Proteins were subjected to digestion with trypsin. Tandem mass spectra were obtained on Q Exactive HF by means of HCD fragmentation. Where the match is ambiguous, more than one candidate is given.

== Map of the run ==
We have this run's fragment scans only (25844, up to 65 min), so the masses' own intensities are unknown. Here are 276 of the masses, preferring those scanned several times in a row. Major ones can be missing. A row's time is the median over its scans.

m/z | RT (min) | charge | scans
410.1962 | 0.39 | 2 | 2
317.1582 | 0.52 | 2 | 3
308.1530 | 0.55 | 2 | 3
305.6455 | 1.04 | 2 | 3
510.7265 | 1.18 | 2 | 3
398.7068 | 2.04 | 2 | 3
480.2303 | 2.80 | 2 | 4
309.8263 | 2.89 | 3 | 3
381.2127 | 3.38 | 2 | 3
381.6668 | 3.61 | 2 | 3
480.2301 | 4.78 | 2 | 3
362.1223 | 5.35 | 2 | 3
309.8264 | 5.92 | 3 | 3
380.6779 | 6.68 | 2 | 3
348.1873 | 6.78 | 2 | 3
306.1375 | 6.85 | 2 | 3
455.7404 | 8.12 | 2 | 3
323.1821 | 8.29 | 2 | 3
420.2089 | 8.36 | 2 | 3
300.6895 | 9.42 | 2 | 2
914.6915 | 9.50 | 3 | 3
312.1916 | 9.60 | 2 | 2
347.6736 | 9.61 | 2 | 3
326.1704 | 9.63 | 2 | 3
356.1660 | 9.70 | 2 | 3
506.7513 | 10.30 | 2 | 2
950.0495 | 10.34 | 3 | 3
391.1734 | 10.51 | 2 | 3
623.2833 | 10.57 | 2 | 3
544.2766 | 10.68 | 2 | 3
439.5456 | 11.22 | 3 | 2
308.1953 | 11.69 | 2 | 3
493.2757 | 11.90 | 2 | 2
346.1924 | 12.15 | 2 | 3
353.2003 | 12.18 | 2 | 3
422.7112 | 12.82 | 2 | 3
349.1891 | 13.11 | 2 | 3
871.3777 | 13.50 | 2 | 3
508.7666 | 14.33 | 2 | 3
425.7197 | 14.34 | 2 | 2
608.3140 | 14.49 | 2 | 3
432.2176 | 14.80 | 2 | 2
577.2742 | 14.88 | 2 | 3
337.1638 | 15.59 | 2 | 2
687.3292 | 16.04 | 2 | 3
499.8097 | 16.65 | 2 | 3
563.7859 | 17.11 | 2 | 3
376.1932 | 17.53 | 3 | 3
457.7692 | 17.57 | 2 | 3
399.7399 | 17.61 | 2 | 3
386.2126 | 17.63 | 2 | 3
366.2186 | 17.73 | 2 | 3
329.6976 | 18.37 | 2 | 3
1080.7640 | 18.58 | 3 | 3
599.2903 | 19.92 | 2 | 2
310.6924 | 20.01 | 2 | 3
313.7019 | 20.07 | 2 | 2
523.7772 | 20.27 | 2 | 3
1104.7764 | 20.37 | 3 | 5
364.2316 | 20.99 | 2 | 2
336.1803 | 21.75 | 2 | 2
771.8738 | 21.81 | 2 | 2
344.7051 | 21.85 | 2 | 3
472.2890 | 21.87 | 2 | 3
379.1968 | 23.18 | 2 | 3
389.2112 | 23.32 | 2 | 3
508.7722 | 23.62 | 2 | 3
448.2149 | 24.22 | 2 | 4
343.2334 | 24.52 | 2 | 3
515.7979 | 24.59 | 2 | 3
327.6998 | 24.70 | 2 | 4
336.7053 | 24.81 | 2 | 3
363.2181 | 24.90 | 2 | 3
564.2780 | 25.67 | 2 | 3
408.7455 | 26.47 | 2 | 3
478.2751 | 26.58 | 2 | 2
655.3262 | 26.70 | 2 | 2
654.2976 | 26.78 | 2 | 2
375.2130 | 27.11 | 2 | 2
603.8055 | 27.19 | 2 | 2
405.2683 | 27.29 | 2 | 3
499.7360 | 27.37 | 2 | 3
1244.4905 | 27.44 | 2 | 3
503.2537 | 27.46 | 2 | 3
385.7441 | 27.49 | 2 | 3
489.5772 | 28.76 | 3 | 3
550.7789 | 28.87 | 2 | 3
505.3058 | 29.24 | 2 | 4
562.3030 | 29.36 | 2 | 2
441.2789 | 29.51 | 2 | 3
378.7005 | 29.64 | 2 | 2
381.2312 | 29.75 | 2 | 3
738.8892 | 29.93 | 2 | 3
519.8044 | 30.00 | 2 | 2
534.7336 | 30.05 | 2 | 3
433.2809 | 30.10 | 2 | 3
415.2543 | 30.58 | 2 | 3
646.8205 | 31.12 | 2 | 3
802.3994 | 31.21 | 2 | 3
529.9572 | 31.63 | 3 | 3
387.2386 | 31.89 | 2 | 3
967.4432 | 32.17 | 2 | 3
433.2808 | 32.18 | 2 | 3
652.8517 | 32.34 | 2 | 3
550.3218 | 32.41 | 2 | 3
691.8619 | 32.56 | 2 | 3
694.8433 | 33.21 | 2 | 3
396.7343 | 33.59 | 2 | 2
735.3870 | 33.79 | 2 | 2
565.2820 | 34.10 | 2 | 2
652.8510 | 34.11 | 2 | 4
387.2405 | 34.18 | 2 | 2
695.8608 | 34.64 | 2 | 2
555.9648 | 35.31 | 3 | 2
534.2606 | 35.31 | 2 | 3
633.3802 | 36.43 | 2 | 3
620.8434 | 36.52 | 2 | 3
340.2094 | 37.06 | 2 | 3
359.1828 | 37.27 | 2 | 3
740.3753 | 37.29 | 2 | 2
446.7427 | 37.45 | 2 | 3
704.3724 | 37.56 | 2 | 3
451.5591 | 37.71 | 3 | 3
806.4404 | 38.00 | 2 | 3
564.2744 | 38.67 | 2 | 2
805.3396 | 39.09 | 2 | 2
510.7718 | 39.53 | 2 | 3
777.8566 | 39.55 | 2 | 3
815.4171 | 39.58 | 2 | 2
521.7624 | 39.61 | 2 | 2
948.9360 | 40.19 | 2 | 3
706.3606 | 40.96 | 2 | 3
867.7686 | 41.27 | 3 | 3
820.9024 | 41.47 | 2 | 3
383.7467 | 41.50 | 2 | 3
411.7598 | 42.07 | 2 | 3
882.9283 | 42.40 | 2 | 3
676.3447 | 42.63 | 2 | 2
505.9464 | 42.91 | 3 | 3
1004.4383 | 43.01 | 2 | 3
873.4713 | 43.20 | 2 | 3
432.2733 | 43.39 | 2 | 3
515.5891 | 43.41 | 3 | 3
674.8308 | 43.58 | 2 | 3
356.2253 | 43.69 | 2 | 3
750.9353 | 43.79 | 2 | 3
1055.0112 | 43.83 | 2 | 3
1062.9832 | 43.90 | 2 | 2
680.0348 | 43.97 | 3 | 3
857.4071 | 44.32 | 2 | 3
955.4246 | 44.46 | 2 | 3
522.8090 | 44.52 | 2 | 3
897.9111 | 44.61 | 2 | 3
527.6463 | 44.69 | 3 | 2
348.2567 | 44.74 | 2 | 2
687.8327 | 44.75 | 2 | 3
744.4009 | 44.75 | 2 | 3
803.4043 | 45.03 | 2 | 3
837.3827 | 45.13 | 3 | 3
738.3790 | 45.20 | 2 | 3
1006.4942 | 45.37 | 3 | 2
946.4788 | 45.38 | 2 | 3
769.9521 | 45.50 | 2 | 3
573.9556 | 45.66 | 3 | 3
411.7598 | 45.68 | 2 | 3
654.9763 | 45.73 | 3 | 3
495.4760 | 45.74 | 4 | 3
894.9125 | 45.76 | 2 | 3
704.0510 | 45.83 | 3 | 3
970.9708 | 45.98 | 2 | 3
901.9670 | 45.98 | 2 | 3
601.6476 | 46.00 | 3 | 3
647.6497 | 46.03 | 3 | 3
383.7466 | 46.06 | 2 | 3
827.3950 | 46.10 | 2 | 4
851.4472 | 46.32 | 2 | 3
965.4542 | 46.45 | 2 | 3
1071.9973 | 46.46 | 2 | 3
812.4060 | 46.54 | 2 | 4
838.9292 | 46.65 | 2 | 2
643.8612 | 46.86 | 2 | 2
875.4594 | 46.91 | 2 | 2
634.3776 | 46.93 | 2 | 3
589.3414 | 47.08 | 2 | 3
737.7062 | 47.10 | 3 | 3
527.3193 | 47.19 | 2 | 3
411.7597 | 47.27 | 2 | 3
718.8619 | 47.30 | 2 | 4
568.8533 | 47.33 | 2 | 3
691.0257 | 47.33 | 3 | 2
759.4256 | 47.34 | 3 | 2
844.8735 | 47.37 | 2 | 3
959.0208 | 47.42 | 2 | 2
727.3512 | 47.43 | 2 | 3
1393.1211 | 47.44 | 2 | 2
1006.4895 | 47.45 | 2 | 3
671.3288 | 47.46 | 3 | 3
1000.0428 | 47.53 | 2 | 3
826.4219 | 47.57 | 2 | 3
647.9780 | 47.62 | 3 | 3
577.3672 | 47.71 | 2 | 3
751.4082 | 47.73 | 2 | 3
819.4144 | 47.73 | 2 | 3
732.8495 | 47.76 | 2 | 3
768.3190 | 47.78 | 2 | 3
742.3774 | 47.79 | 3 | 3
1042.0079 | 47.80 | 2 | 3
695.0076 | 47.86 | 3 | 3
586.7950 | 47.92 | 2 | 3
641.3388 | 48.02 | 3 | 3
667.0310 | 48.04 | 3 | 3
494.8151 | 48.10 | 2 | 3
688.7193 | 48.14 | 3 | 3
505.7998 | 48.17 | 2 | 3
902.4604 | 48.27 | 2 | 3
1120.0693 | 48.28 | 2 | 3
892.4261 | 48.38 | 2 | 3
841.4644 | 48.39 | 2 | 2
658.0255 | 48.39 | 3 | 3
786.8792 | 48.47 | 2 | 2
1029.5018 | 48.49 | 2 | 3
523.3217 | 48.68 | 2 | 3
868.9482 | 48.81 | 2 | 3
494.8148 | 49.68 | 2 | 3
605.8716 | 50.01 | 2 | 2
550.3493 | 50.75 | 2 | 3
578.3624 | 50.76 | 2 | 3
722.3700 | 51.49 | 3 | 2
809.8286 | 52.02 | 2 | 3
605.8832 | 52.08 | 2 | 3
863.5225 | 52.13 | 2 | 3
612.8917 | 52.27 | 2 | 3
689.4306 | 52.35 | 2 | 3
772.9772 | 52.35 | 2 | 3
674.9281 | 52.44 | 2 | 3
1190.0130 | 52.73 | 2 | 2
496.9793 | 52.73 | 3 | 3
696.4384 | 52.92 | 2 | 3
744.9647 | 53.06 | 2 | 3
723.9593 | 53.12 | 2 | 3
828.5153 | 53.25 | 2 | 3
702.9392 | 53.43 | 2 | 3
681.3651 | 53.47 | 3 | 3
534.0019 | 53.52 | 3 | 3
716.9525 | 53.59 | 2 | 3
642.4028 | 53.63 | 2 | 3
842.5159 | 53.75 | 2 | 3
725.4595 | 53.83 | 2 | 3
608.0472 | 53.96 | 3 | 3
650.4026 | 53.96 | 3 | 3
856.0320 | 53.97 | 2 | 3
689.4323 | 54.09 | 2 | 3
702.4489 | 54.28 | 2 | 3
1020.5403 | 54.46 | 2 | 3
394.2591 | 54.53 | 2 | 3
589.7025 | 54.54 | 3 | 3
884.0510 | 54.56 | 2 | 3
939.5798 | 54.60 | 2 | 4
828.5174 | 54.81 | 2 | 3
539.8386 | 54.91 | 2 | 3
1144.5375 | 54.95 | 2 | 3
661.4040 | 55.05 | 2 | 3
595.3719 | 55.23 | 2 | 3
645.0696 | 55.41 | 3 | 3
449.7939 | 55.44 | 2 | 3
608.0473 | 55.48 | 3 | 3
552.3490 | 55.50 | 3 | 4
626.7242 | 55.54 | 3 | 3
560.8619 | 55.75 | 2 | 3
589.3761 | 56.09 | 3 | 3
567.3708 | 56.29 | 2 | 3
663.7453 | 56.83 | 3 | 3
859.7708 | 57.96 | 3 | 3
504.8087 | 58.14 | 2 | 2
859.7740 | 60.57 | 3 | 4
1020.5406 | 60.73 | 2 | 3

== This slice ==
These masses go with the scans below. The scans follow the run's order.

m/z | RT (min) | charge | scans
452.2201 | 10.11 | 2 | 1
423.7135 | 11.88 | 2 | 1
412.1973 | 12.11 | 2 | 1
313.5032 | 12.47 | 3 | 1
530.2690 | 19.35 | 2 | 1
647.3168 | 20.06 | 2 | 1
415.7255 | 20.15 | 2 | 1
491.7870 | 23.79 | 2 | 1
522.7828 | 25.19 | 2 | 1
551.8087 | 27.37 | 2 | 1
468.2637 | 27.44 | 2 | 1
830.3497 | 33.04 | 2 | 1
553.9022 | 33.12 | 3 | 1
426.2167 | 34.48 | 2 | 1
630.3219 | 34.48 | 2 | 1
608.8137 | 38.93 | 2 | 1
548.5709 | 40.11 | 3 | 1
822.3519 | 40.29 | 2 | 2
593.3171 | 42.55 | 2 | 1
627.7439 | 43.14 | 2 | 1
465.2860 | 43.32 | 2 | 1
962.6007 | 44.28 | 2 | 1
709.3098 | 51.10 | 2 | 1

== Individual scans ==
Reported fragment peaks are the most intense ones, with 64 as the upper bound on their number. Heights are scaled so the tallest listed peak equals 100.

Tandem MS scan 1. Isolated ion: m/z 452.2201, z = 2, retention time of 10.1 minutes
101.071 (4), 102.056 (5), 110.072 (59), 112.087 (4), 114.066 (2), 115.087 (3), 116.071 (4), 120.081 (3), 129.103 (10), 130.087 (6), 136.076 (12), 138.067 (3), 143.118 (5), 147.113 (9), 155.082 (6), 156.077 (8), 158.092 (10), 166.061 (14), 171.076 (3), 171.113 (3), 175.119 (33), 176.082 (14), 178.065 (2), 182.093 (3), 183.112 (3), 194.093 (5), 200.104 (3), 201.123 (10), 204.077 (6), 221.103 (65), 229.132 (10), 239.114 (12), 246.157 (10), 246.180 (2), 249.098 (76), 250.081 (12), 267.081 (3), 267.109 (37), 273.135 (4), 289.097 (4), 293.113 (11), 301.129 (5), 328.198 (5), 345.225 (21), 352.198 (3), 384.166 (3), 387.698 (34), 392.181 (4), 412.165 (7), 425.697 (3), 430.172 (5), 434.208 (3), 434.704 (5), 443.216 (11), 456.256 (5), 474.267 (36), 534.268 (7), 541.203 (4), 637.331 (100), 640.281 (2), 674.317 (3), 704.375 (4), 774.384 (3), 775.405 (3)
Peak identities: 175.119 is y1 | 246.157 is y2 | 345.225 is y3 | 474.267 is y4 | 637.331 is y5 | 774.384 is y6 | 387.698 is y6++ | 267.109 is b2 | 430.172 is b3 | 158.092 is y1-NH3 | 229.132 is y2-NH3 | 328.198 is y3-NH3 | 456.256 is y4-H2O | 249.098 is b2-H2O | 412.165 is b3-H2O | 541.203 is b4-H2O | 102.056 is a1 | 239.114 is a2 | 443.216 is parent-H2O++ | 143.118 is int(VA-CO) | 171.113 is int(VA) | 273.135 is int(HY-CO) | 293.113 is int(YE) | 301.129 is int(HY) | 392.181 is int(YEV) | 110.072 is immonium H | 112.087 is immonium R-NH3 | 136.076 is immonium Y
Match: EHYEVAR
Posterior probability: 0.99

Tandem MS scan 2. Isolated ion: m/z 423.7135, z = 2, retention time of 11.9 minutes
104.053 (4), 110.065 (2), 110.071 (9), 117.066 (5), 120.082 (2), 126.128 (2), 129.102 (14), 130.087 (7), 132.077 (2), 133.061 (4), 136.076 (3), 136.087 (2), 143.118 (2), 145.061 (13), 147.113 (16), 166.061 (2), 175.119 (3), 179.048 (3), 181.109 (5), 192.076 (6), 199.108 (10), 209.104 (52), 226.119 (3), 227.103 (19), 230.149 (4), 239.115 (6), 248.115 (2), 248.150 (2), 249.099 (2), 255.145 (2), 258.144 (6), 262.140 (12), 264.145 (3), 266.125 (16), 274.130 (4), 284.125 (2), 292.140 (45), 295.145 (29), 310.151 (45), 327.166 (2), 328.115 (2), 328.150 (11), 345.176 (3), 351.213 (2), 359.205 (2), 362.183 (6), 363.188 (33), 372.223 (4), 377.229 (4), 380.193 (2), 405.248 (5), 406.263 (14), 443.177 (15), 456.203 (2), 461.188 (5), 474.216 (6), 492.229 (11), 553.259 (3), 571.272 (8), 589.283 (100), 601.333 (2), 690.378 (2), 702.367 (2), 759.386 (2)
Peak identities: 147.113 is y1 | 262.140 is y2 | 363.188 is y3 | 492.229 is y4 | 589.283 is y5 | 295.145 is y5++ | 702.367 is y6 | 759.386 is y7 | 380.193 is y7++ | 145.061 is b2 | 258.144 is b3 | 129.102 is y1-H2O | 130.087 is y1-NH3 | 345.176 is y3-H2O | 474.216 is y4-H2O | 571.272 is y5-H2O | 117.066 is a2 | 230.149 is a3 | 199.108 is int(PE-CO) | 227.103 is int(PE) | 328.150 is int(PET) | 443.177 is int(PETD)
Match: SGIPETDK
Posterior probability: 0.99

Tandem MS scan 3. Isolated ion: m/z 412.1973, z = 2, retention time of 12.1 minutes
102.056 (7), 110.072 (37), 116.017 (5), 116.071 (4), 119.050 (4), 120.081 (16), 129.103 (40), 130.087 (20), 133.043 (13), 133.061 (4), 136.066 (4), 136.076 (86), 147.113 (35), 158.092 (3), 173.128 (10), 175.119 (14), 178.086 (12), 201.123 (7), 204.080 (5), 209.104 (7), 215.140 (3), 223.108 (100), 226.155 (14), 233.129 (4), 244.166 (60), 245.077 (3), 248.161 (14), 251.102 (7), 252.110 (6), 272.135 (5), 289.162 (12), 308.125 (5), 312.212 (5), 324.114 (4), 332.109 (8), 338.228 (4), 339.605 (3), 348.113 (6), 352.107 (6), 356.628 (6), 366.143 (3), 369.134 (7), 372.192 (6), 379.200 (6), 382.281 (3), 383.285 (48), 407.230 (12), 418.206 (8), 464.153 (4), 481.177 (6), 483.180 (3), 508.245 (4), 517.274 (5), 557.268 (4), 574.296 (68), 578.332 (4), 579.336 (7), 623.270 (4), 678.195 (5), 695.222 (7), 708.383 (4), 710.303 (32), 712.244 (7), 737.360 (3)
Peak identities: 147.113 is y1 | 248.161 is y2 | 379.200 is y3 | 508.245 is y4 | 623.270 is y5 | 710.303 is y6 | 201.123 is b2 | 129.103 is y1-H2O | 130.087 is y1-NH3 | 173.128 is a2 | 102.056 is immonium E
Match: ISDEMTK
Posterior probability: 0.99

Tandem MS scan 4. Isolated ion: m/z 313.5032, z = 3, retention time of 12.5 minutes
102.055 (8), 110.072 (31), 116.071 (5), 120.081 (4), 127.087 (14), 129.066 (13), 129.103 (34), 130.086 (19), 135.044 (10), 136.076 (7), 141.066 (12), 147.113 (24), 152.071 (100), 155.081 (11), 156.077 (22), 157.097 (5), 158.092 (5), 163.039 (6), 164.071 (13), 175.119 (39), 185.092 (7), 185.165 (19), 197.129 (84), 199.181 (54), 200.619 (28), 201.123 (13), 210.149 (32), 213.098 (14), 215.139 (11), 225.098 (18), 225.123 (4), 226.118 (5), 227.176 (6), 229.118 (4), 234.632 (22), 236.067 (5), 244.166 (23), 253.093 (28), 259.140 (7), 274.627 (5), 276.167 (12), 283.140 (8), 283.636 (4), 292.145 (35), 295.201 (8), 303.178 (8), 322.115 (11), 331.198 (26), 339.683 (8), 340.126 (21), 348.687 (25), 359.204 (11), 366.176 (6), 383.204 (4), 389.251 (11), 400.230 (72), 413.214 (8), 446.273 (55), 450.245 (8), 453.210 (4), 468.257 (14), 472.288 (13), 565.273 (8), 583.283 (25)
Peak identities: 147.113 is y1 | 244.166 is y2 | 331.198 is y3 | 468.257 is y4 | 234.632 is y4++ | 583.283 is y5 | 292.145 is y5++ | 348.687 is y6++ | 129.103 is y1-H2O | 130.086 is y1-NH3 | 157.097 is y3-H2O++ | 450.245 is y4-H2O | 226.118 is y4-NH3++ | 565.273 is y5-H2O | 283.140 is y5-H2O++ | 283.636 is y5-NH3++ | 339.683 is y6-H2O++ | 225.123 is b2-H2O | 102.055 is a1 | 215.139 is a2 | 322.115 is int(DHS-H2O) | 340.126 is int(DHS) | 366.176 is int(IDH) | 453.210 is int(IDHS) | 110.072 is immonium H
Match: ELIDHSPK
Posterior probability: 0.99

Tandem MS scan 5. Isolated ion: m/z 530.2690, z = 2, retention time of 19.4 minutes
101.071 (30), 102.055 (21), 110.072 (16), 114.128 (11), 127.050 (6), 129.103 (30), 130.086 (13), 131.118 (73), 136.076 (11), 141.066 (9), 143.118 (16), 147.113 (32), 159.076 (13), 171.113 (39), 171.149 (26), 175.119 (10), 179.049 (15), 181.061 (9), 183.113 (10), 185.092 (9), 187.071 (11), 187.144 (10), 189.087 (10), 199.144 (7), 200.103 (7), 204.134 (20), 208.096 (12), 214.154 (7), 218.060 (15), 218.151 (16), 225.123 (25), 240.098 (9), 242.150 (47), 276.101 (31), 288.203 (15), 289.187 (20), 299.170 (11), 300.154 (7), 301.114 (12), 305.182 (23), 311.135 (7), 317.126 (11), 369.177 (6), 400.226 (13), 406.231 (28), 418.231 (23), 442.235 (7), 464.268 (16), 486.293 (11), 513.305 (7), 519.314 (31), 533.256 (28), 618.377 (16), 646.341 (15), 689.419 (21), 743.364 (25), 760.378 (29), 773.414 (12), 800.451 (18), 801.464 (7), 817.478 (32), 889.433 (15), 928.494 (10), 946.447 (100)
Peak identities: 147.113 is y1 | 218.151 is y2 | 289.187 is y3 | 418.231 is y4 | 533.256 is y5 | 646.341 is y6 | 760.378 is y7 | 889.433 is y8 | 946.447 is y9 | 171.113 is b2 | 300.154 is b3 | 129.103 is y1-H2O | 130.086 is y1-NH3 | 743.364 is y7-NH3 | 143.118 is a2 | 301.114 is int(GEN) | 102.055 is immonium E
Match: IGENLDEAAK
Posterior probability: 0.99

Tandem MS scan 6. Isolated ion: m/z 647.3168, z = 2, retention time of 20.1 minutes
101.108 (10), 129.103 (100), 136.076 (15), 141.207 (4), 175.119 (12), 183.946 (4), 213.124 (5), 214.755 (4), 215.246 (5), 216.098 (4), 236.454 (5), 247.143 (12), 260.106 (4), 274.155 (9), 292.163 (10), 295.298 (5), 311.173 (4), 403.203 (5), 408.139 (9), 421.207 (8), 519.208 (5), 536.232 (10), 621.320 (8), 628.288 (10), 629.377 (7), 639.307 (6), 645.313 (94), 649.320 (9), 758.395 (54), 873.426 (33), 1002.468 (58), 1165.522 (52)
Peak identities: 175.119 is y1 | 645.313 is y5 | 758.395 is y6 | 873.426 is y7 | 1002.468 is y8 | 1165.522 is y9 | 292.163 is b2 | 421.207 is b3 | 536.232 is b4 | 649.320 is b5 | 628.288 is y5-NH3 | 274.155 is b2-H2O | 403.203 is b3-H2O | 519.208 is b4-NH3 | 101.108 is a1 | 621.320 is a5 | 311.173 is int(PVN) | 408.139 is int(YED) | 136.076 is immonium Y
Match: KYEDLPVNC[Carbamidomethyl]R
Posterior probability: 0.99

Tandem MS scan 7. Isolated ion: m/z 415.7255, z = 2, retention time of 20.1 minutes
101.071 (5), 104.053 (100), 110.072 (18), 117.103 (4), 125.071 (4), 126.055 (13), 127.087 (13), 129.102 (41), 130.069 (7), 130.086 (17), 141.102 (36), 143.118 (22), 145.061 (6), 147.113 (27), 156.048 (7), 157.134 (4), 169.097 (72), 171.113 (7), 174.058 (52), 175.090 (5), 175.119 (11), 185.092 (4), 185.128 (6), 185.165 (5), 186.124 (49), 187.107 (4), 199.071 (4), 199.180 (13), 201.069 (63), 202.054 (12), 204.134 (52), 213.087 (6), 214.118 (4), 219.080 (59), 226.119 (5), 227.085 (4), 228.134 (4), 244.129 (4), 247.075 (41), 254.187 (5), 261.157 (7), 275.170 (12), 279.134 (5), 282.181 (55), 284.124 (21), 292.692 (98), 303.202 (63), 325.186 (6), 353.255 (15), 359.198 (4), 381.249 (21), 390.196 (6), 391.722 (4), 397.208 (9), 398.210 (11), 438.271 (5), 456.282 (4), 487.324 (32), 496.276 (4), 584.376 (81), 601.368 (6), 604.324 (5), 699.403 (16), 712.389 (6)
Peak identities: 147.113 is y1 | 204.134 is y2 | 303.202 is y3 | 487.324 is y5 | 584.376 is y6 | 292.692 is y6++ | 699.403 is y7 | 247.075 is b2 | 129.102 is y1-H2O | 130.086 is y1-NH3 | 186.124 is y2-H2O | 187.107 is y2-NH3 | 219.080 is a2 | 141.102 is int(PA-CO) | 157.134 is int(AI-CO) | 169.097 is int(PA) | 185.092 is int(DP-CO) | 185.128 is int(AI) | 213.087 is int(DP) | 282.181 is int(PAI) | 284.124 is int(DPA) | 381.249 is int(PAIV) | 397.208 is int(DPAI) | 438.271 is int(PAIVG) | 104.053 is immonium M
Match: MDPAIVGK
Posterior probability: 0.99

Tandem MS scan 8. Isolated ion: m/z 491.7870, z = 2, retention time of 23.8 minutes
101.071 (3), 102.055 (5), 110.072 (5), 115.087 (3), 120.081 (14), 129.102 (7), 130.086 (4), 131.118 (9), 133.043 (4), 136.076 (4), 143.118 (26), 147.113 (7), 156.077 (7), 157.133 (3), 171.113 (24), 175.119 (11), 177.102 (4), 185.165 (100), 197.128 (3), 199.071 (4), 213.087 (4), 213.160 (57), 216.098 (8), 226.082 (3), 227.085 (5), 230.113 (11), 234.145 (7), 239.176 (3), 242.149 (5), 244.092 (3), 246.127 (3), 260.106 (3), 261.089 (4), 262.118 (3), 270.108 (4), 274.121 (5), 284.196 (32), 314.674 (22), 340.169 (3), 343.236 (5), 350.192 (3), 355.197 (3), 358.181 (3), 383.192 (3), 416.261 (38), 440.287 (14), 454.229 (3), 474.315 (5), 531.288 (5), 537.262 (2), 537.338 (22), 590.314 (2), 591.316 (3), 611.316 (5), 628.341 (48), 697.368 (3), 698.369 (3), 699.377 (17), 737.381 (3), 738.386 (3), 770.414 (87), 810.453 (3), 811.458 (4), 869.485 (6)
Peak identities: 175.119 is y1 | 416.261 is y4 | 531.288 is y5 | 628.341 is y6 | 314.674 is y6++ | 699.377 is y7 | 350.192 is y7++ | 770.414 is y8 | 869.485 is y9 | 213.160 is b2 | 284.196 is b3 | 611.316 is y6-NH3 | 185.165 is a2 | 143.118 is int(VA-CO) | 171.113 is int(VA) | 213.087 is int(PD) | 242.149 is int(VAA) | 270.108 is int(PDG) | 383.192 is int(PDGI) | 454.229 is int(PDGIA)
Match: LVAAPDGIAR
Posterior probability: 0.99

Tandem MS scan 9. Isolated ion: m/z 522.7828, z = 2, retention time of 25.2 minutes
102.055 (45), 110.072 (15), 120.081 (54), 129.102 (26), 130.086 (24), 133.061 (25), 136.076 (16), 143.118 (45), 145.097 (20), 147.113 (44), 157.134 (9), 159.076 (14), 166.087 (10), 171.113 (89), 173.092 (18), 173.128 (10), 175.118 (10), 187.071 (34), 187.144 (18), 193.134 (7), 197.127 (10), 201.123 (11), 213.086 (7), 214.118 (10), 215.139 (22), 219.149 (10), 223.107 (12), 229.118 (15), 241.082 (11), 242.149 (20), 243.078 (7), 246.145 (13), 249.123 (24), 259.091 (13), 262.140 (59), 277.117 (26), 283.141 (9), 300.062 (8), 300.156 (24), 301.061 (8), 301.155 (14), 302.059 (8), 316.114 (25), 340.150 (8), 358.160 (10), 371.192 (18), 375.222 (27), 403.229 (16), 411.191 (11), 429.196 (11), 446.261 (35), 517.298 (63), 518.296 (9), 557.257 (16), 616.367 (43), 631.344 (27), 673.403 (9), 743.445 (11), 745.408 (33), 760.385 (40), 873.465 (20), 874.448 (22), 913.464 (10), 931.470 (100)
Peak identities: 147.113 is y1 | 262.140 is y2 | 375.222 is y3 | 446.261 is y4 | 517.298 is y5 | 616.367 is y6 | 745.408 is y7 | 874.448 is y8 | 931.470 is y9 | 171.113 is b2 | 300.156 is b3 | 429.196 is b4 | 129.102 is y1-H2O | 130.086 is y1-NH3 | 913.464 is y9-H2O | 411.191 is b4-H2O | 143.118 is a2 | 159.076 is int(GE-CO) | 187.071 is int(GE) | 201.123 is int(EV-CO) | 229.118 is int(EV) | 241.082 is int(EE-H2O) | 242.149 is int(VAA) | 259.091 is int(EE) | 316.114 is int(GEE) | 340.150 is int(EEV-H2O) | 358.160 is int(EEV) | 371.192 is int(EVAA) | 102.055 is immonium E
Match: LGEEVAAIDK
Posterior probability: 0.99

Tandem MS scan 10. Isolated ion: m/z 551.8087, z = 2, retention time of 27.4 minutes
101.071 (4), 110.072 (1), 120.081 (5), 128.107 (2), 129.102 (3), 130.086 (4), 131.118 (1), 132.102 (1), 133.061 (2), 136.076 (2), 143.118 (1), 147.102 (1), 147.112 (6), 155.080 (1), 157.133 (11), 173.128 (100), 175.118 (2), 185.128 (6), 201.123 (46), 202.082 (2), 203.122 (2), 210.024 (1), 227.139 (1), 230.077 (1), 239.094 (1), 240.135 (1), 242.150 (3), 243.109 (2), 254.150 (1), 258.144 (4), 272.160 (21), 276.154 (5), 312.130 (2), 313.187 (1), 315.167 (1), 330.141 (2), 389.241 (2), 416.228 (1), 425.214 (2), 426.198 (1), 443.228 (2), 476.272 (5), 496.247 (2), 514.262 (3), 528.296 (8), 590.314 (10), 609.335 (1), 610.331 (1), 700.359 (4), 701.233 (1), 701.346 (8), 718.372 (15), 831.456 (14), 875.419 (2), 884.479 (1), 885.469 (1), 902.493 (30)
Peak identities: 147.112 is y1 | 276.154 is y2 | 389.241 is y3 | 476.272 is y4 | 590.314 is y5 | 718.372 is y6 | 831.456 is y7 | 416.228 is y7++ | 902.493 is y8 | 201.123 is b2 | 272.160 is b3 | 129.102 is y1-H2O | 130.086 is y1-NH3 | 258.144 is y2-H2O | 700.359 is y6-H2O | 701.346 is y6-NH3 | 884.479 is y8-H2O | 885.469 is y8-NH3 | 254.150 is b3-H2O | 609.335 is b6-H2O | 173.128 is a2 | 157.133 is int(LA-CO) | 185.128 is int(LA) | 202.082 is int(NS) | 242.150 is int(LQ) | 243.109 is int(QN) | 312.130 is int(QNS-H2O) | 313.187 is int(ALQ) | 315.167 is int(NSI) | 330.141 is int(QNS) | 443.228 is int(LQNS) | 101.071 is immonium Q
Match: SLALQNSIEK
Posterior probability: 0.99

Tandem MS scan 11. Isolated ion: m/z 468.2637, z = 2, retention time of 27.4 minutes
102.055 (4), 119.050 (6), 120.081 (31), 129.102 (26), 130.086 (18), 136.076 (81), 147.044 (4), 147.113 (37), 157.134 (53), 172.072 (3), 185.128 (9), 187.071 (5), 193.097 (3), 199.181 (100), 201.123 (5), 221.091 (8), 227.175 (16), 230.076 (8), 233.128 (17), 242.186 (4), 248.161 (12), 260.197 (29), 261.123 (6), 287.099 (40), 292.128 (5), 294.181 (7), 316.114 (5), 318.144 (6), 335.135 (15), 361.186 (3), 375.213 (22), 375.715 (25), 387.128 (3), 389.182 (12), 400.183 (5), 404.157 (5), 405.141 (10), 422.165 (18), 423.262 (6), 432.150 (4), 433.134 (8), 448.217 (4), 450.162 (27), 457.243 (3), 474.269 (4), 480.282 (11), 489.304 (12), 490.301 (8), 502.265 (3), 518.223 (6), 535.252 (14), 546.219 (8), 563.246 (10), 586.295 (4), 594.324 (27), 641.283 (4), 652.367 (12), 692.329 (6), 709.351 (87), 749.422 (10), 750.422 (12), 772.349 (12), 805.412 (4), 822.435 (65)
Peak identities: 147.113 is y1 | 260.197 is y2 | 423.262 is y3 | 480.282 is y4 | 594.324 is y5 | 709.351 is y6 | 822.435 is y7 | 227.175 is b2 | 129.102 is y1-H2O | 130.086 is y1-NH3 | 242.186 is y2-H2O | 692.329 is y6-NH3 | 805.412 is y7-NH3 | 199.181 is a2 | 172.072 is int(NG) | 193.097 is int(GY-CO) | 221.091 is int(GY) | 230.076 is int(DN) | 287.099 is int(DNG) | 335.135 is int(NGY) | 400.183 is int(LDNG) | 448.217 is int(NGYI) | 450.162 is int(DNGY) | 136.076 is immonium Y
Match: ILDNGYIK
Posterior probability: 0.99
Probable second peptide in the scan: AIPYGAITK, charge 2, m/z 467.27; its peaks: 185.128 is b2 | 248.161 is y2 | 489.304 is y5 | 502.265 is b5 | 652.367 is y6 | 749.422 is y7

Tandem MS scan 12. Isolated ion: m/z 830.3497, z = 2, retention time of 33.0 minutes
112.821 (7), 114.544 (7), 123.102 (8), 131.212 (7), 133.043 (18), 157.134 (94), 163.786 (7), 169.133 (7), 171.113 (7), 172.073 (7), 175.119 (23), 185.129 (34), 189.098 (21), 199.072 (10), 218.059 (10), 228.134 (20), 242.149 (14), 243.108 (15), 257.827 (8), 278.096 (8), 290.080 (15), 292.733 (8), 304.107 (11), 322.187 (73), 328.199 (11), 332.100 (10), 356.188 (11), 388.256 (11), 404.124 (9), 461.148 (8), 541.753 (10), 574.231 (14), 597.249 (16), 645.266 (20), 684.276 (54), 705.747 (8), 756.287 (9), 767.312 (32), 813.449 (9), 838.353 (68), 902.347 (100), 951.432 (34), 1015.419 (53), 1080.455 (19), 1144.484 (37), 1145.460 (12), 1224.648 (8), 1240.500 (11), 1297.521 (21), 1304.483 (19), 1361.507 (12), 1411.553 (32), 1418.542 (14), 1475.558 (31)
Peak identities: 175.119 is y1 | 322.187 is y2 | 597.249 is y4 | 684.276 is y5 | 902.347 is y7 | 1015.419 is y8 | 1144.484 is y9 | 1304.483 is y10 | 1361.507 is y11 | 1418.542 is y12 | 1475.558 is y13 | 185.129 is b2 | 242.149 is b3 | 356.188 is b5 | 645.266 is b7 | 767.312 is y6-CH4SO | 838.353 is y7-CH4SO | 951.432 is y8-CH4SO | 1240.500 is y10-CH4SO | 1297.521 is y11-CH4SO | 157.134 is a2 | 328.199 is a5 | 171.113 is int(LG) | 172.073 is int(GGG) | 218.059 is int(GC[Carbamidomethyl]) | 228.134 is int(LGG) | 290.080 is int(C[Carbamidomethyl]E) | 332.100 is int(GGGC[Carbamidomethyl]) | 404.124 is int(GGC[Carbamidomethyl]E) | 133.043 is immonium C(cam)
Match: ALGGGC[Carbamidomethyl]ELAM[Oxidation]SC[Carbamidomethyl]DFR
Posterior probability: 0.99

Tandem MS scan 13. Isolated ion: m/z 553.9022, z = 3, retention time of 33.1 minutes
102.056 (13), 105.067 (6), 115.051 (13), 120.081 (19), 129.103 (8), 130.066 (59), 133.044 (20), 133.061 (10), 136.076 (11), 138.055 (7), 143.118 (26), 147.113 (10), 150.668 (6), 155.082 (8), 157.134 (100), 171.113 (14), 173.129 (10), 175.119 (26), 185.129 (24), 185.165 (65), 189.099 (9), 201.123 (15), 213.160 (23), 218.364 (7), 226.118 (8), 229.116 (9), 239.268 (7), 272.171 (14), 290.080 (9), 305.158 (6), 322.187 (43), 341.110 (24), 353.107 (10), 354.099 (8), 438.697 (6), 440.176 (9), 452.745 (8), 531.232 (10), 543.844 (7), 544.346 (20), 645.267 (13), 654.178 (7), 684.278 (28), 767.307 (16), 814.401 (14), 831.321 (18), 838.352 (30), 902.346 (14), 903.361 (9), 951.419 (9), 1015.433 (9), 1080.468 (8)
The same neutral mass as scan 12, at another charge and at about the same time. Recurring here: scan 12's b2, b7, y1, y2, y5, y7 and y8.
Peak identities: 175.119 is y1 | 322.187 is y2 | 684.278 is y5 | 831.321 is y6 | 902.346 is y7 | 1015.433 is y8 | 185.129 is b2 | 645.267 is b7 | 305.158 is y2-NH3 | 838.352 is y7-CH4SO | 157.134 is a2 | 102.056 is immonium E | 120.081 is immonium F | 133.044 is immonium C(cam)
Match: ALGGGC[Carbamidomethyl]ELAM[Oxidation]SC[Carbamidomethyl]DFR
Posterior probability: 0.99

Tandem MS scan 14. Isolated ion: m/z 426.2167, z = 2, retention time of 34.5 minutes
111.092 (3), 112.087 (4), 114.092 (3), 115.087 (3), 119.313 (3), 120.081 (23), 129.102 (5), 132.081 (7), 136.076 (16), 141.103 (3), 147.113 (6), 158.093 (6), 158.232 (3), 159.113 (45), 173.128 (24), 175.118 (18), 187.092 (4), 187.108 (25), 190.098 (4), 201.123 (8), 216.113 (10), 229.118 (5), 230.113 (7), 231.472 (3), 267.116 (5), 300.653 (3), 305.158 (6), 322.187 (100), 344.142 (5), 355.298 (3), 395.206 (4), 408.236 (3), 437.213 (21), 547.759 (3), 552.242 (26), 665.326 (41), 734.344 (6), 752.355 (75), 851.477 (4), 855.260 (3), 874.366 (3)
Peak identities: 175.118 is y1 | 322.187 is y2 | 437.213 is y3 | 552.242 is y4 | 665.326 is y5 | 752.355 is y6 | 187.108 is b2 | 158.093 is y1-NH3 | 305.158 is y2-NH3 | 734.344 is y6-H2O | 159.113 is a2 | 173.128 is int(SL-CO) | 201.123 is int(SL) | 229.118 is int(LD) | 344.142 is int(LDD) | 112.087 is immonium R-NH3 | 120.081 is immonium F
Match: VSLDDFR
Posterior probability: 0.99

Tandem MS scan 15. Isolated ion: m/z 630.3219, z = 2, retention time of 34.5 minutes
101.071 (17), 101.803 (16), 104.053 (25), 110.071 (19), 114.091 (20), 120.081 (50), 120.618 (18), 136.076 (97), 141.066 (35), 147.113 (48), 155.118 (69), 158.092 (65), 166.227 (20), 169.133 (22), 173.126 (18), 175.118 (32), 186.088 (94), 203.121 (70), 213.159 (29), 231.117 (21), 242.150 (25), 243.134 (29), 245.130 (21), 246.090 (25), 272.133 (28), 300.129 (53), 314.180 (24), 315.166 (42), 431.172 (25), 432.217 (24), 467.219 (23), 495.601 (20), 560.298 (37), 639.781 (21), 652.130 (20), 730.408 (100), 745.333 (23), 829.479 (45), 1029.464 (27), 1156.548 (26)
Peak identities: 147.113 is y1 | 560.298 is y5 | 730.408 is y7 | 829.479 is y8 | 186.088 is b2 | 300.129 is b3 | 431.172 is b4 | 314.180 is y3-H2O | 315.166 is y3-NH3 | 158.092 is a2 | 272.133 is a3 | 101.071 is immonium Q | 104.053 is immonium M
Match: NANMVAVLDQGK
Posterior probability: 0.80
Alternative assignments: anything else (0.20)

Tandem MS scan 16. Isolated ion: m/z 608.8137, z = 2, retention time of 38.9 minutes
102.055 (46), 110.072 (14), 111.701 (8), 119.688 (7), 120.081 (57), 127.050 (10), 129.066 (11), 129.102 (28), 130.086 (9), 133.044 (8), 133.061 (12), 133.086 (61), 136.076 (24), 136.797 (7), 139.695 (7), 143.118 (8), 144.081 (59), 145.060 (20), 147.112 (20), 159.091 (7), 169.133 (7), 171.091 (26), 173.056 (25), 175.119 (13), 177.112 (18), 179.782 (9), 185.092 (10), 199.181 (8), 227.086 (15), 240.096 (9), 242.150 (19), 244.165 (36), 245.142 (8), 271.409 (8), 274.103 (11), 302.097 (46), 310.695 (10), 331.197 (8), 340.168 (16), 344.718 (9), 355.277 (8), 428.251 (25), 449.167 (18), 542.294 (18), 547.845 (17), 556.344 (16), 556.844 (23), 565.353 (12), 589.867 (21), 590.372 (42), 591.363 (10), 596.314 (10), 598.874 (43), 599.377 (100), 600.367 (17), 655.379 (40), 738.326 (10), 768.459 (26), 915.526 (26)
Peak identities: 147.112 is y1 | 244.165 is y2 | 331.197 is y3 | 428.251 is y4 | 542.294 is y5 | 655.379 is y6 | 768.459 is y7 | 915.526 is y8 | 173.056 is b2 | 302.097 is b3 | 449.167 is b4 | 129.102 is y1-H2O | 130.086 is y1-NH3 | 145.060 is a2 | 274.103 is a3 | 102.055 is immonium E | 120.081 is immonium F
Match: N[Deamidated]GEFILNPSPK
Posterior probability: 0.98

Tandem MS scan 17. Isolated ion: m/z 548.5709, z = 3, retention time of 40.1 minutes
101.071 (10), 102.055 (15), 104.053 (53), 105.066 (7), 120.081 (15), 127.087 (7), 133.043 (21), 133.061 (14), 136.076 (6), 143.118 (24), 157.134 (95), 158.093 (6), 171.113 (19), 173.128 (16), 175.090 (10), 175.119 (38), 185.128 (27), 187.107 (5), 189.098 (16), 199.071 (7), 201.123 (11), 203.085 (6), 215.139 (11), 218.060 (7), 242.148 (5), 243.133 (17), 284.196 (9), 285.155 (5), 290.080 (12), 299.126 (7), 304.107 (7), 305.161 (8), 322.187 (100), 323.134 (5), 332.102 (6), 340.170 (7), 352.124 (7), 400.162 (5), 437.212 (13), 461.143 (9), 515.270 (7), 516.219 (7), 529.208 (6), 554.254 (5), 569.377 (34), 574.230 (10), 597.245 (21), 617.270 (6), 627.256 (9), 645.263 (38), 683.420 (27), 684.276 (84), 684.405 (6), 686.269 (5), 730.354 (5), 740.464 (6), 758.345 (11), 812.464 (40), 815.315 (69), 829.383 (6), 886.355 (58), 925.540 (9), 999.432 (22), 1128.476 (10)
Compared with scan 13, the neutral mass is about 15.99 Da lighter. Recurring here: that scan's b2, b7, y1, y2 and y5. Moved by the same mass: that scan's y6 to 815.315, y7 to 886.355, y8 to 999.432.
Peak identities: 175.119 is y1 | 322.187 is y2 | 437.212 is y3 | 597.245 is y4 | 299.126 is y4++ | 684.276 is y5 | 815.315 is y6 | 886.355 is y7 | 999.432 is y8 | 1128.476 is y9 | 185.128 is b2 | 242.148 is b3 | 516.219 is b6 | 645.263 is b7 | 758.345 is b8 | 829.383 is b9 | 158.093 is y1-NH3 | 305.161 is y2-NH3 | 627.256 is b7-H2O | 157.134 is a2 | 617.270 is a7 | 730.354 is a8 | 143.118 is int(LG-CO) | 171.113 is int(LG) | 175.090 is int(AM-CO) | 203.085 is int(AM) | 215.139 is int(EL-CO) | 218.060 is int(GC[Carbamidomethyl]) | 243.133 is int(EL) | 285.155 is int(LGGG) | 290.080 is int(C[Carbamidomethyl]E) | 332.102 is int(GGGC[Carbamidomethyl]) | 102.055 is immonium E | 104.053 is immonium M | 120.081 is immonium F | 133.043 is immonium C(cam)
Match: ALGGGC[Carbamidomethyl]ELAMSC[Carbamidomethyl]DFR
Posterior probability: 0.99

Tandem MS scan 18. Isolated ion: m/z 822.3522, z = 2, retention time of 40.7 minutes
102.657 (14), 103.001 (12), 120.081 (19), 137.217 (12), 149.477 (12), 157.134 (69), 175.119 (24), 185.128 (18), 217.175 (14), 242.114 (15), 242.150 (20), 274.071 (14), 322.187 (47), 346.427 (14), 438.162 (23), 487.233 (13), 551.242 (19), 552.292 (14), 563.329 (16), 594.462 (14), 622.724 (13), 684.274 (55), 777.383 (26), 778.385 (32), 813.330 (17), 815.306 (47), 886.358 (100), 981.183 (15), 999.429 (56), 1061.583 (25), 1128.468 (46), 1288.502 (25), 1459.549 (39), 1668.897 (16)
Same neutral mass as scan 17, in a different charge state. The peaks in common include that scan's b3, y1, y2, y5, y6, y7, y8 and y9.
Peak identities: 175.119 is y1 | 322.187 is y2 | 684.274 is y5 | 815.306 is y6 | 886.358 is y7 | 999.429 is y8 | 1128.468 is y9 | 1288.502 is y10 | 1459.549 is y13 | 185.128 is b2 | 242.150 is b3 | 157.134 is a2 | 120.081 is immonium F
Match: ALGGGC[Carbamidomethyl]ELAMSC[Carbamidomethyl]DFR
Posterior probability: 0.99

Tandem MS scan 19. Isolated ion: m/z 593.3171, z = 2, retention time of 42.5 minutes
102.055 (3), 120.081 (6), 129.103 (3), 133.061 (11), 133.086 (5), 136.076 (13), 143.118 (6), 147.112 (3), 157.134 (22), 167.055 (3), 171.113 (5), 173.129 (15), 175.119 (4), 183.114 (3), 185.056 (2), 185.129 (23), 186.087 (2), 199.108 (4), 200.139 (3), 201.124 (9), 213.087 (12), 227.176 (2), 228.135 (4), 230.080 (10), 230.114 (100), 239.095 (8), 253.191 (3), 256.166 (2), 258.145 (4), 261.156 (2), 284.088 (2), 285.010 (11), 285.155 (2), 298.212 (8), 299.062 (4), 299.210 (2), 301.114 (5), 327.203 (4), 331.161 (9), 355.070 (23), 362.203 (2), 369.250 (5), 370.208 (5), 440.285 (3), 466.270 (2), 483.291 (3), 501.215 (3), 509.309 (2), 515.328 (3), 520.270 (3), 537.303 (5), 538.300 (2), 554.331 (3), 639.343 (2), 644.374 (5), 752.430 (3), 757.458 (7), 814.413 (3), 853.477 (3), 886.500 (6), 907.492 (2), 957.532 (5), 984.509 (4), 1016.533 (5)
Peak identities: 133.061 is y1 | 230.114 is y2 | 331.161 is y3 | 185.129 is b2 | 298.212 is b3 | 369.250 is b4 | 440.285 is b5 | 554.331 is b6 | 213.087 is y2-NH3 | 501.215 is y5-H2O | 537.303 is b6-NH3 | 157.134 is a2 | 143.118 is int(IG-CO) | 171.113 is int(IG) | 186.087 is int(AN) | 199.108 is int(TP) | 200.139 is int(NI-CO) | 227.176 is int(IL) | 228.135 is int(NI) | 256.166 is int(LAA) | 285.155 is int(NIG) | 370.208 is int(LAAN)
Match: AILAANIGMTPN
Posterior probability: 0.99

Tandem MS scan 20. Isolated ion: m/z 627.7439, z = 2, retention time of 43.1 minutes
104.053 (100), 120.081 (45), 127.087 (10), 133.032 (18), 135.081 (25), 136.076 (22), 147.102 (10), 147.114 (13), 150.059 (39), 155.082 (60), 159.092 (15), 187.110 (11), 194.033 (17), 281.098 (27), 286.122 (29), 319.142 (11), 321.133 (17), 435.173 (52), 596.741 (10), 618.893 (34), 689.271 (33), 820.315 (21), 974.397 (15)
Peak identities: 150.059 is y1 | 281.098 is y2 | 435.173 is y4 | 689.271 is b8 | 820.315 is b9 | 974.397 is b11 | 127.087 is int(PG-CO) | 155.082 is int(PG) | 286.122 is int(MPG) | 104.053 is immonium M
Match: APM[Oxidation]GAGGMMPGMM
Posterior probability: 0.45
Alternative assignments: APMGAGGM[Oxidation]MPGMM (0.40); APMGAGGMM[Oxidation]PGMM (0.05)

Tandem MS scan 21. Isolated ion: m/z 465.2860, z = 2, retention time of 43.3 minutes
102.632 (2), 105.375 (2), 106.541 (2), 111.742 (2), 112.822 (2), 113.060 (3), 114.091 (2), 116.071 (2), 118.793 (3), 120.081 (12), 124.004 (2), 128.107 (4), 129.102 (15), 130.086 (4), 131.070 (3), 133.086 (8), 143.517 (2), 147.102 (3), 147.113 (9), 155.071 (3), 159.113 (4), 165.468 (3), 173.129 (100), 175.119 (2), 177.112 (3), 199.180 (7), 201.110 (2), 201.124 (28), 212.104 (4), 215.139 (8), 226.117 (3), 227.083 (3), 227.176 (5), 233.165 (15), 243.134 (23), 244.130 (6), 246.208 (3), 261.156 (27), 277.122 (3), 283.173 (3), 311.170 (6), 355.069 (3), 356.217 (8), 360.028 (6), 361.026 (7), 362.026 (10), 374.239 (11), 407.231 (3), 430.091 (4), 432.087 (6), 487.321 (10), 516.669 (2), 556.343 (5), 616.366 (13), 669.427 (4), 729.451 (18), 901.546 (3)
Peak identities: 147.113 is y1 | 261.156 is y2 | 374.239 is y3 | 487.321 is y4 | 616.366 is y5 | 729.451 is y6 | 201.124 is b2 | 129.102 is y1-H2O | 130.086 is y1-NH3 | 244.130 is y2-NH3 | 173.129 is a2 | 199.180 is int(LI-CO) | 215.139 is int(IE-CO) | 227.176 is int(LI) | 243.134 is int(IE) | 356.217 is int(LIE)
Match: SLIEILNK
Posterior probability: 0.99

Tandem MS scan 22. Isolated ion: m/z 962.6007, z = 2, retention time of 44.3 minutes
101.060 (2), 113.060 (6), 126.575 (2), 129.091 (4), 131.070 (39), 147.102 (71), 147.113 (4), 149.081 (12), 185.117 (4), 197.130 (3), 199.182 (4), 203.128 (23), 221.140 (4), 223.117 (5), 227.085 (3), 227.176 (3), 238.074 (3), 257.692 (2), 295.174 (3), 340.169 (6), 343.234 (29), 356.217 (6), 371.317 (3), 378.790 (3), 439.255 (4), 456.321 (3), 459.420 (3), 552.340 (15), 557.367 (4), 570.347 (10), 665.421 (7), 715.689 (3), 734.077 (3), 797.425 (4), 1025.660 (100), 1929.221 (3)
Peak identities: none
Match: unknown

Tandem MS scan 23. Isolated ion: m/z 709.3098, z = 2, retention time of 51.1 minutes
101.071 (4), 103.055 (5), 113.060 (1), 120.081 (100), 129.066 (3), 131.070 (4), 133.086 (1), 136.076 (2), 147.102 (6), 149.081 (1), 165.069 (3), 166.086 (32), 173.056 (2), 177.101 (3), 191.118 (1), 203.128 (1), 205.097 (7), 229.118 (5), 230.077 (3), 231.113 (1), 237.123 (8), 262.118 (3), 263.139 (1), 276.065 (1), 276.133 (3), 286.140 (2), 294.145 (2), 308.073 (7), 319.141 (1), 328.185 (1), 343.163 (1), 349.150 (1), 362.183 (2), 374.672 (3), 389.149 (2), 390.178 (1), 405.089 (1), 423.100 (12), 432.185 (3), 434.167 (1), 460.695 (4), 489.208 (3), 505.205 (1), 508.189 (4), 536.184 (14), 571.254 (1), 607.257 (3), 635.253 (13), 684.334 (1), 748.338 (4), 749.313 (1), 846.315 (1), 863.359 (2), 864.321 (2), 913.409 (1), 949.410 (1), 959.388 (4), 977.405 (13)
Peak identities: 166.086 is y1 | 237.123 is y2 | 294.145 is y3 | 308.073 is b2 | 423.100 is b3 | 536.184 is b4 | 635.253 is b5 | 748.338 is b6 | 863.359 is b7 | 977.405 is b9 | 276.133 is y3-H2O | 405.089 is b3-H2O | 571.254 is b5-CH4SO | 684.334 is b6-CH4SO | 913.409 is b9-CH4SO | 959.388 is b9-H2O | 508.189 is a4 | 607.257 is a5 | 949.410 is a9 | 101.071 is int(GA-CO) | 129.066 is int(GA) | 173.056 is int(DG) | 177.101 is int(GF-CO) | 205.097 is int(GF) | 229.118 is int(DL) | 230.077 is int(DGG) | 262.118 is int(GGF) | 276.065 is int(C[Carbamidomethyl]D) | 286.140 is int(LDG) | 319.141 is int(GGFG) | 328.185 is int(DLV) | 343.163 is int(LDGG) | 389.149 is int(C[Carbamidomethyl]DL) | 120.081 is immonium F
Match: M[Oxidation]C[Carbamidomethyl]DLVLDGGFGAF
Posterior probability: 0.99

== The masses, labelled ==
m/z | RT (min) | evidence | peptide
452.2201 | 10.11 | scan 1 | EHYEVAR
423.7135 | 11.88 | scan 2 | SGIPETDK
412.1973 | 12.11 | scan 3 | ISDEMTK
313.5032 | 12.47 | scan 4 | ELIDHSPK
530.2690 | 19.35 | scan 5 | IGENLDEAAK
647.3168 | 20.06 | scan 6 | KYEDLPVNC[Carbamidomethyl]R
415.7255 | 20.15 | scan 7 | MDPAIVGK
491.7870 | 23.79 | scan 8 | LVAAPDGIAR
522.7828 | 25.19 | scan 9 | LGEEVAAIDK
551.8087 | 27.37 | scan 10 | SLALQNSIEK
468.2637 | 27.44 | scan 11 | ILDNGYIK
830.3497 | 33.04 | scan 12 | ALGGGC[Carbamidomethyl]ELAM[Oxidation]SC[Carbamidomethyl]DFR
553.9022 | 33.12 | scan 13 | ALGGGC[Carbamidomethyl]ELAM[Oxidation]SC[Carbamidomethyl]DFR
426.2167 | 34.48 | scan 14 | VSLDDFR
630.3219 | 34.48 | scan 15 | NANMVAVLDQGK (uncertain)
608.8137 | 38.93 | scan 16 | N[Deamidated]GEFILNPSPK
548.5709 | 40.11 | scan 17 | ALGGGC[Carbamidomethyl]ELAMSC[Carbamidomethyl]DFR
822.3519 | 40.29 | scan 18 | ALGGGC[Carbamidomethyl]ELAMSC[Carbamidomethyl]DFR
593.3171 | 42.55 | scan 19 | AILAANIGMTPN
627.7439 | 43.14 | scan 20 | APM[Oxidation]GAGGMMPGMM (site uncertain)
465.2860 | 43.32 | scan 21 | SLIEILNK
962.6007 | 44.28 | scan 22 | unlabelled
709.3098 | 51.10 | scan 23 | M[Oxidation]C[Carbamidomethyl]DLVLDGGFGAF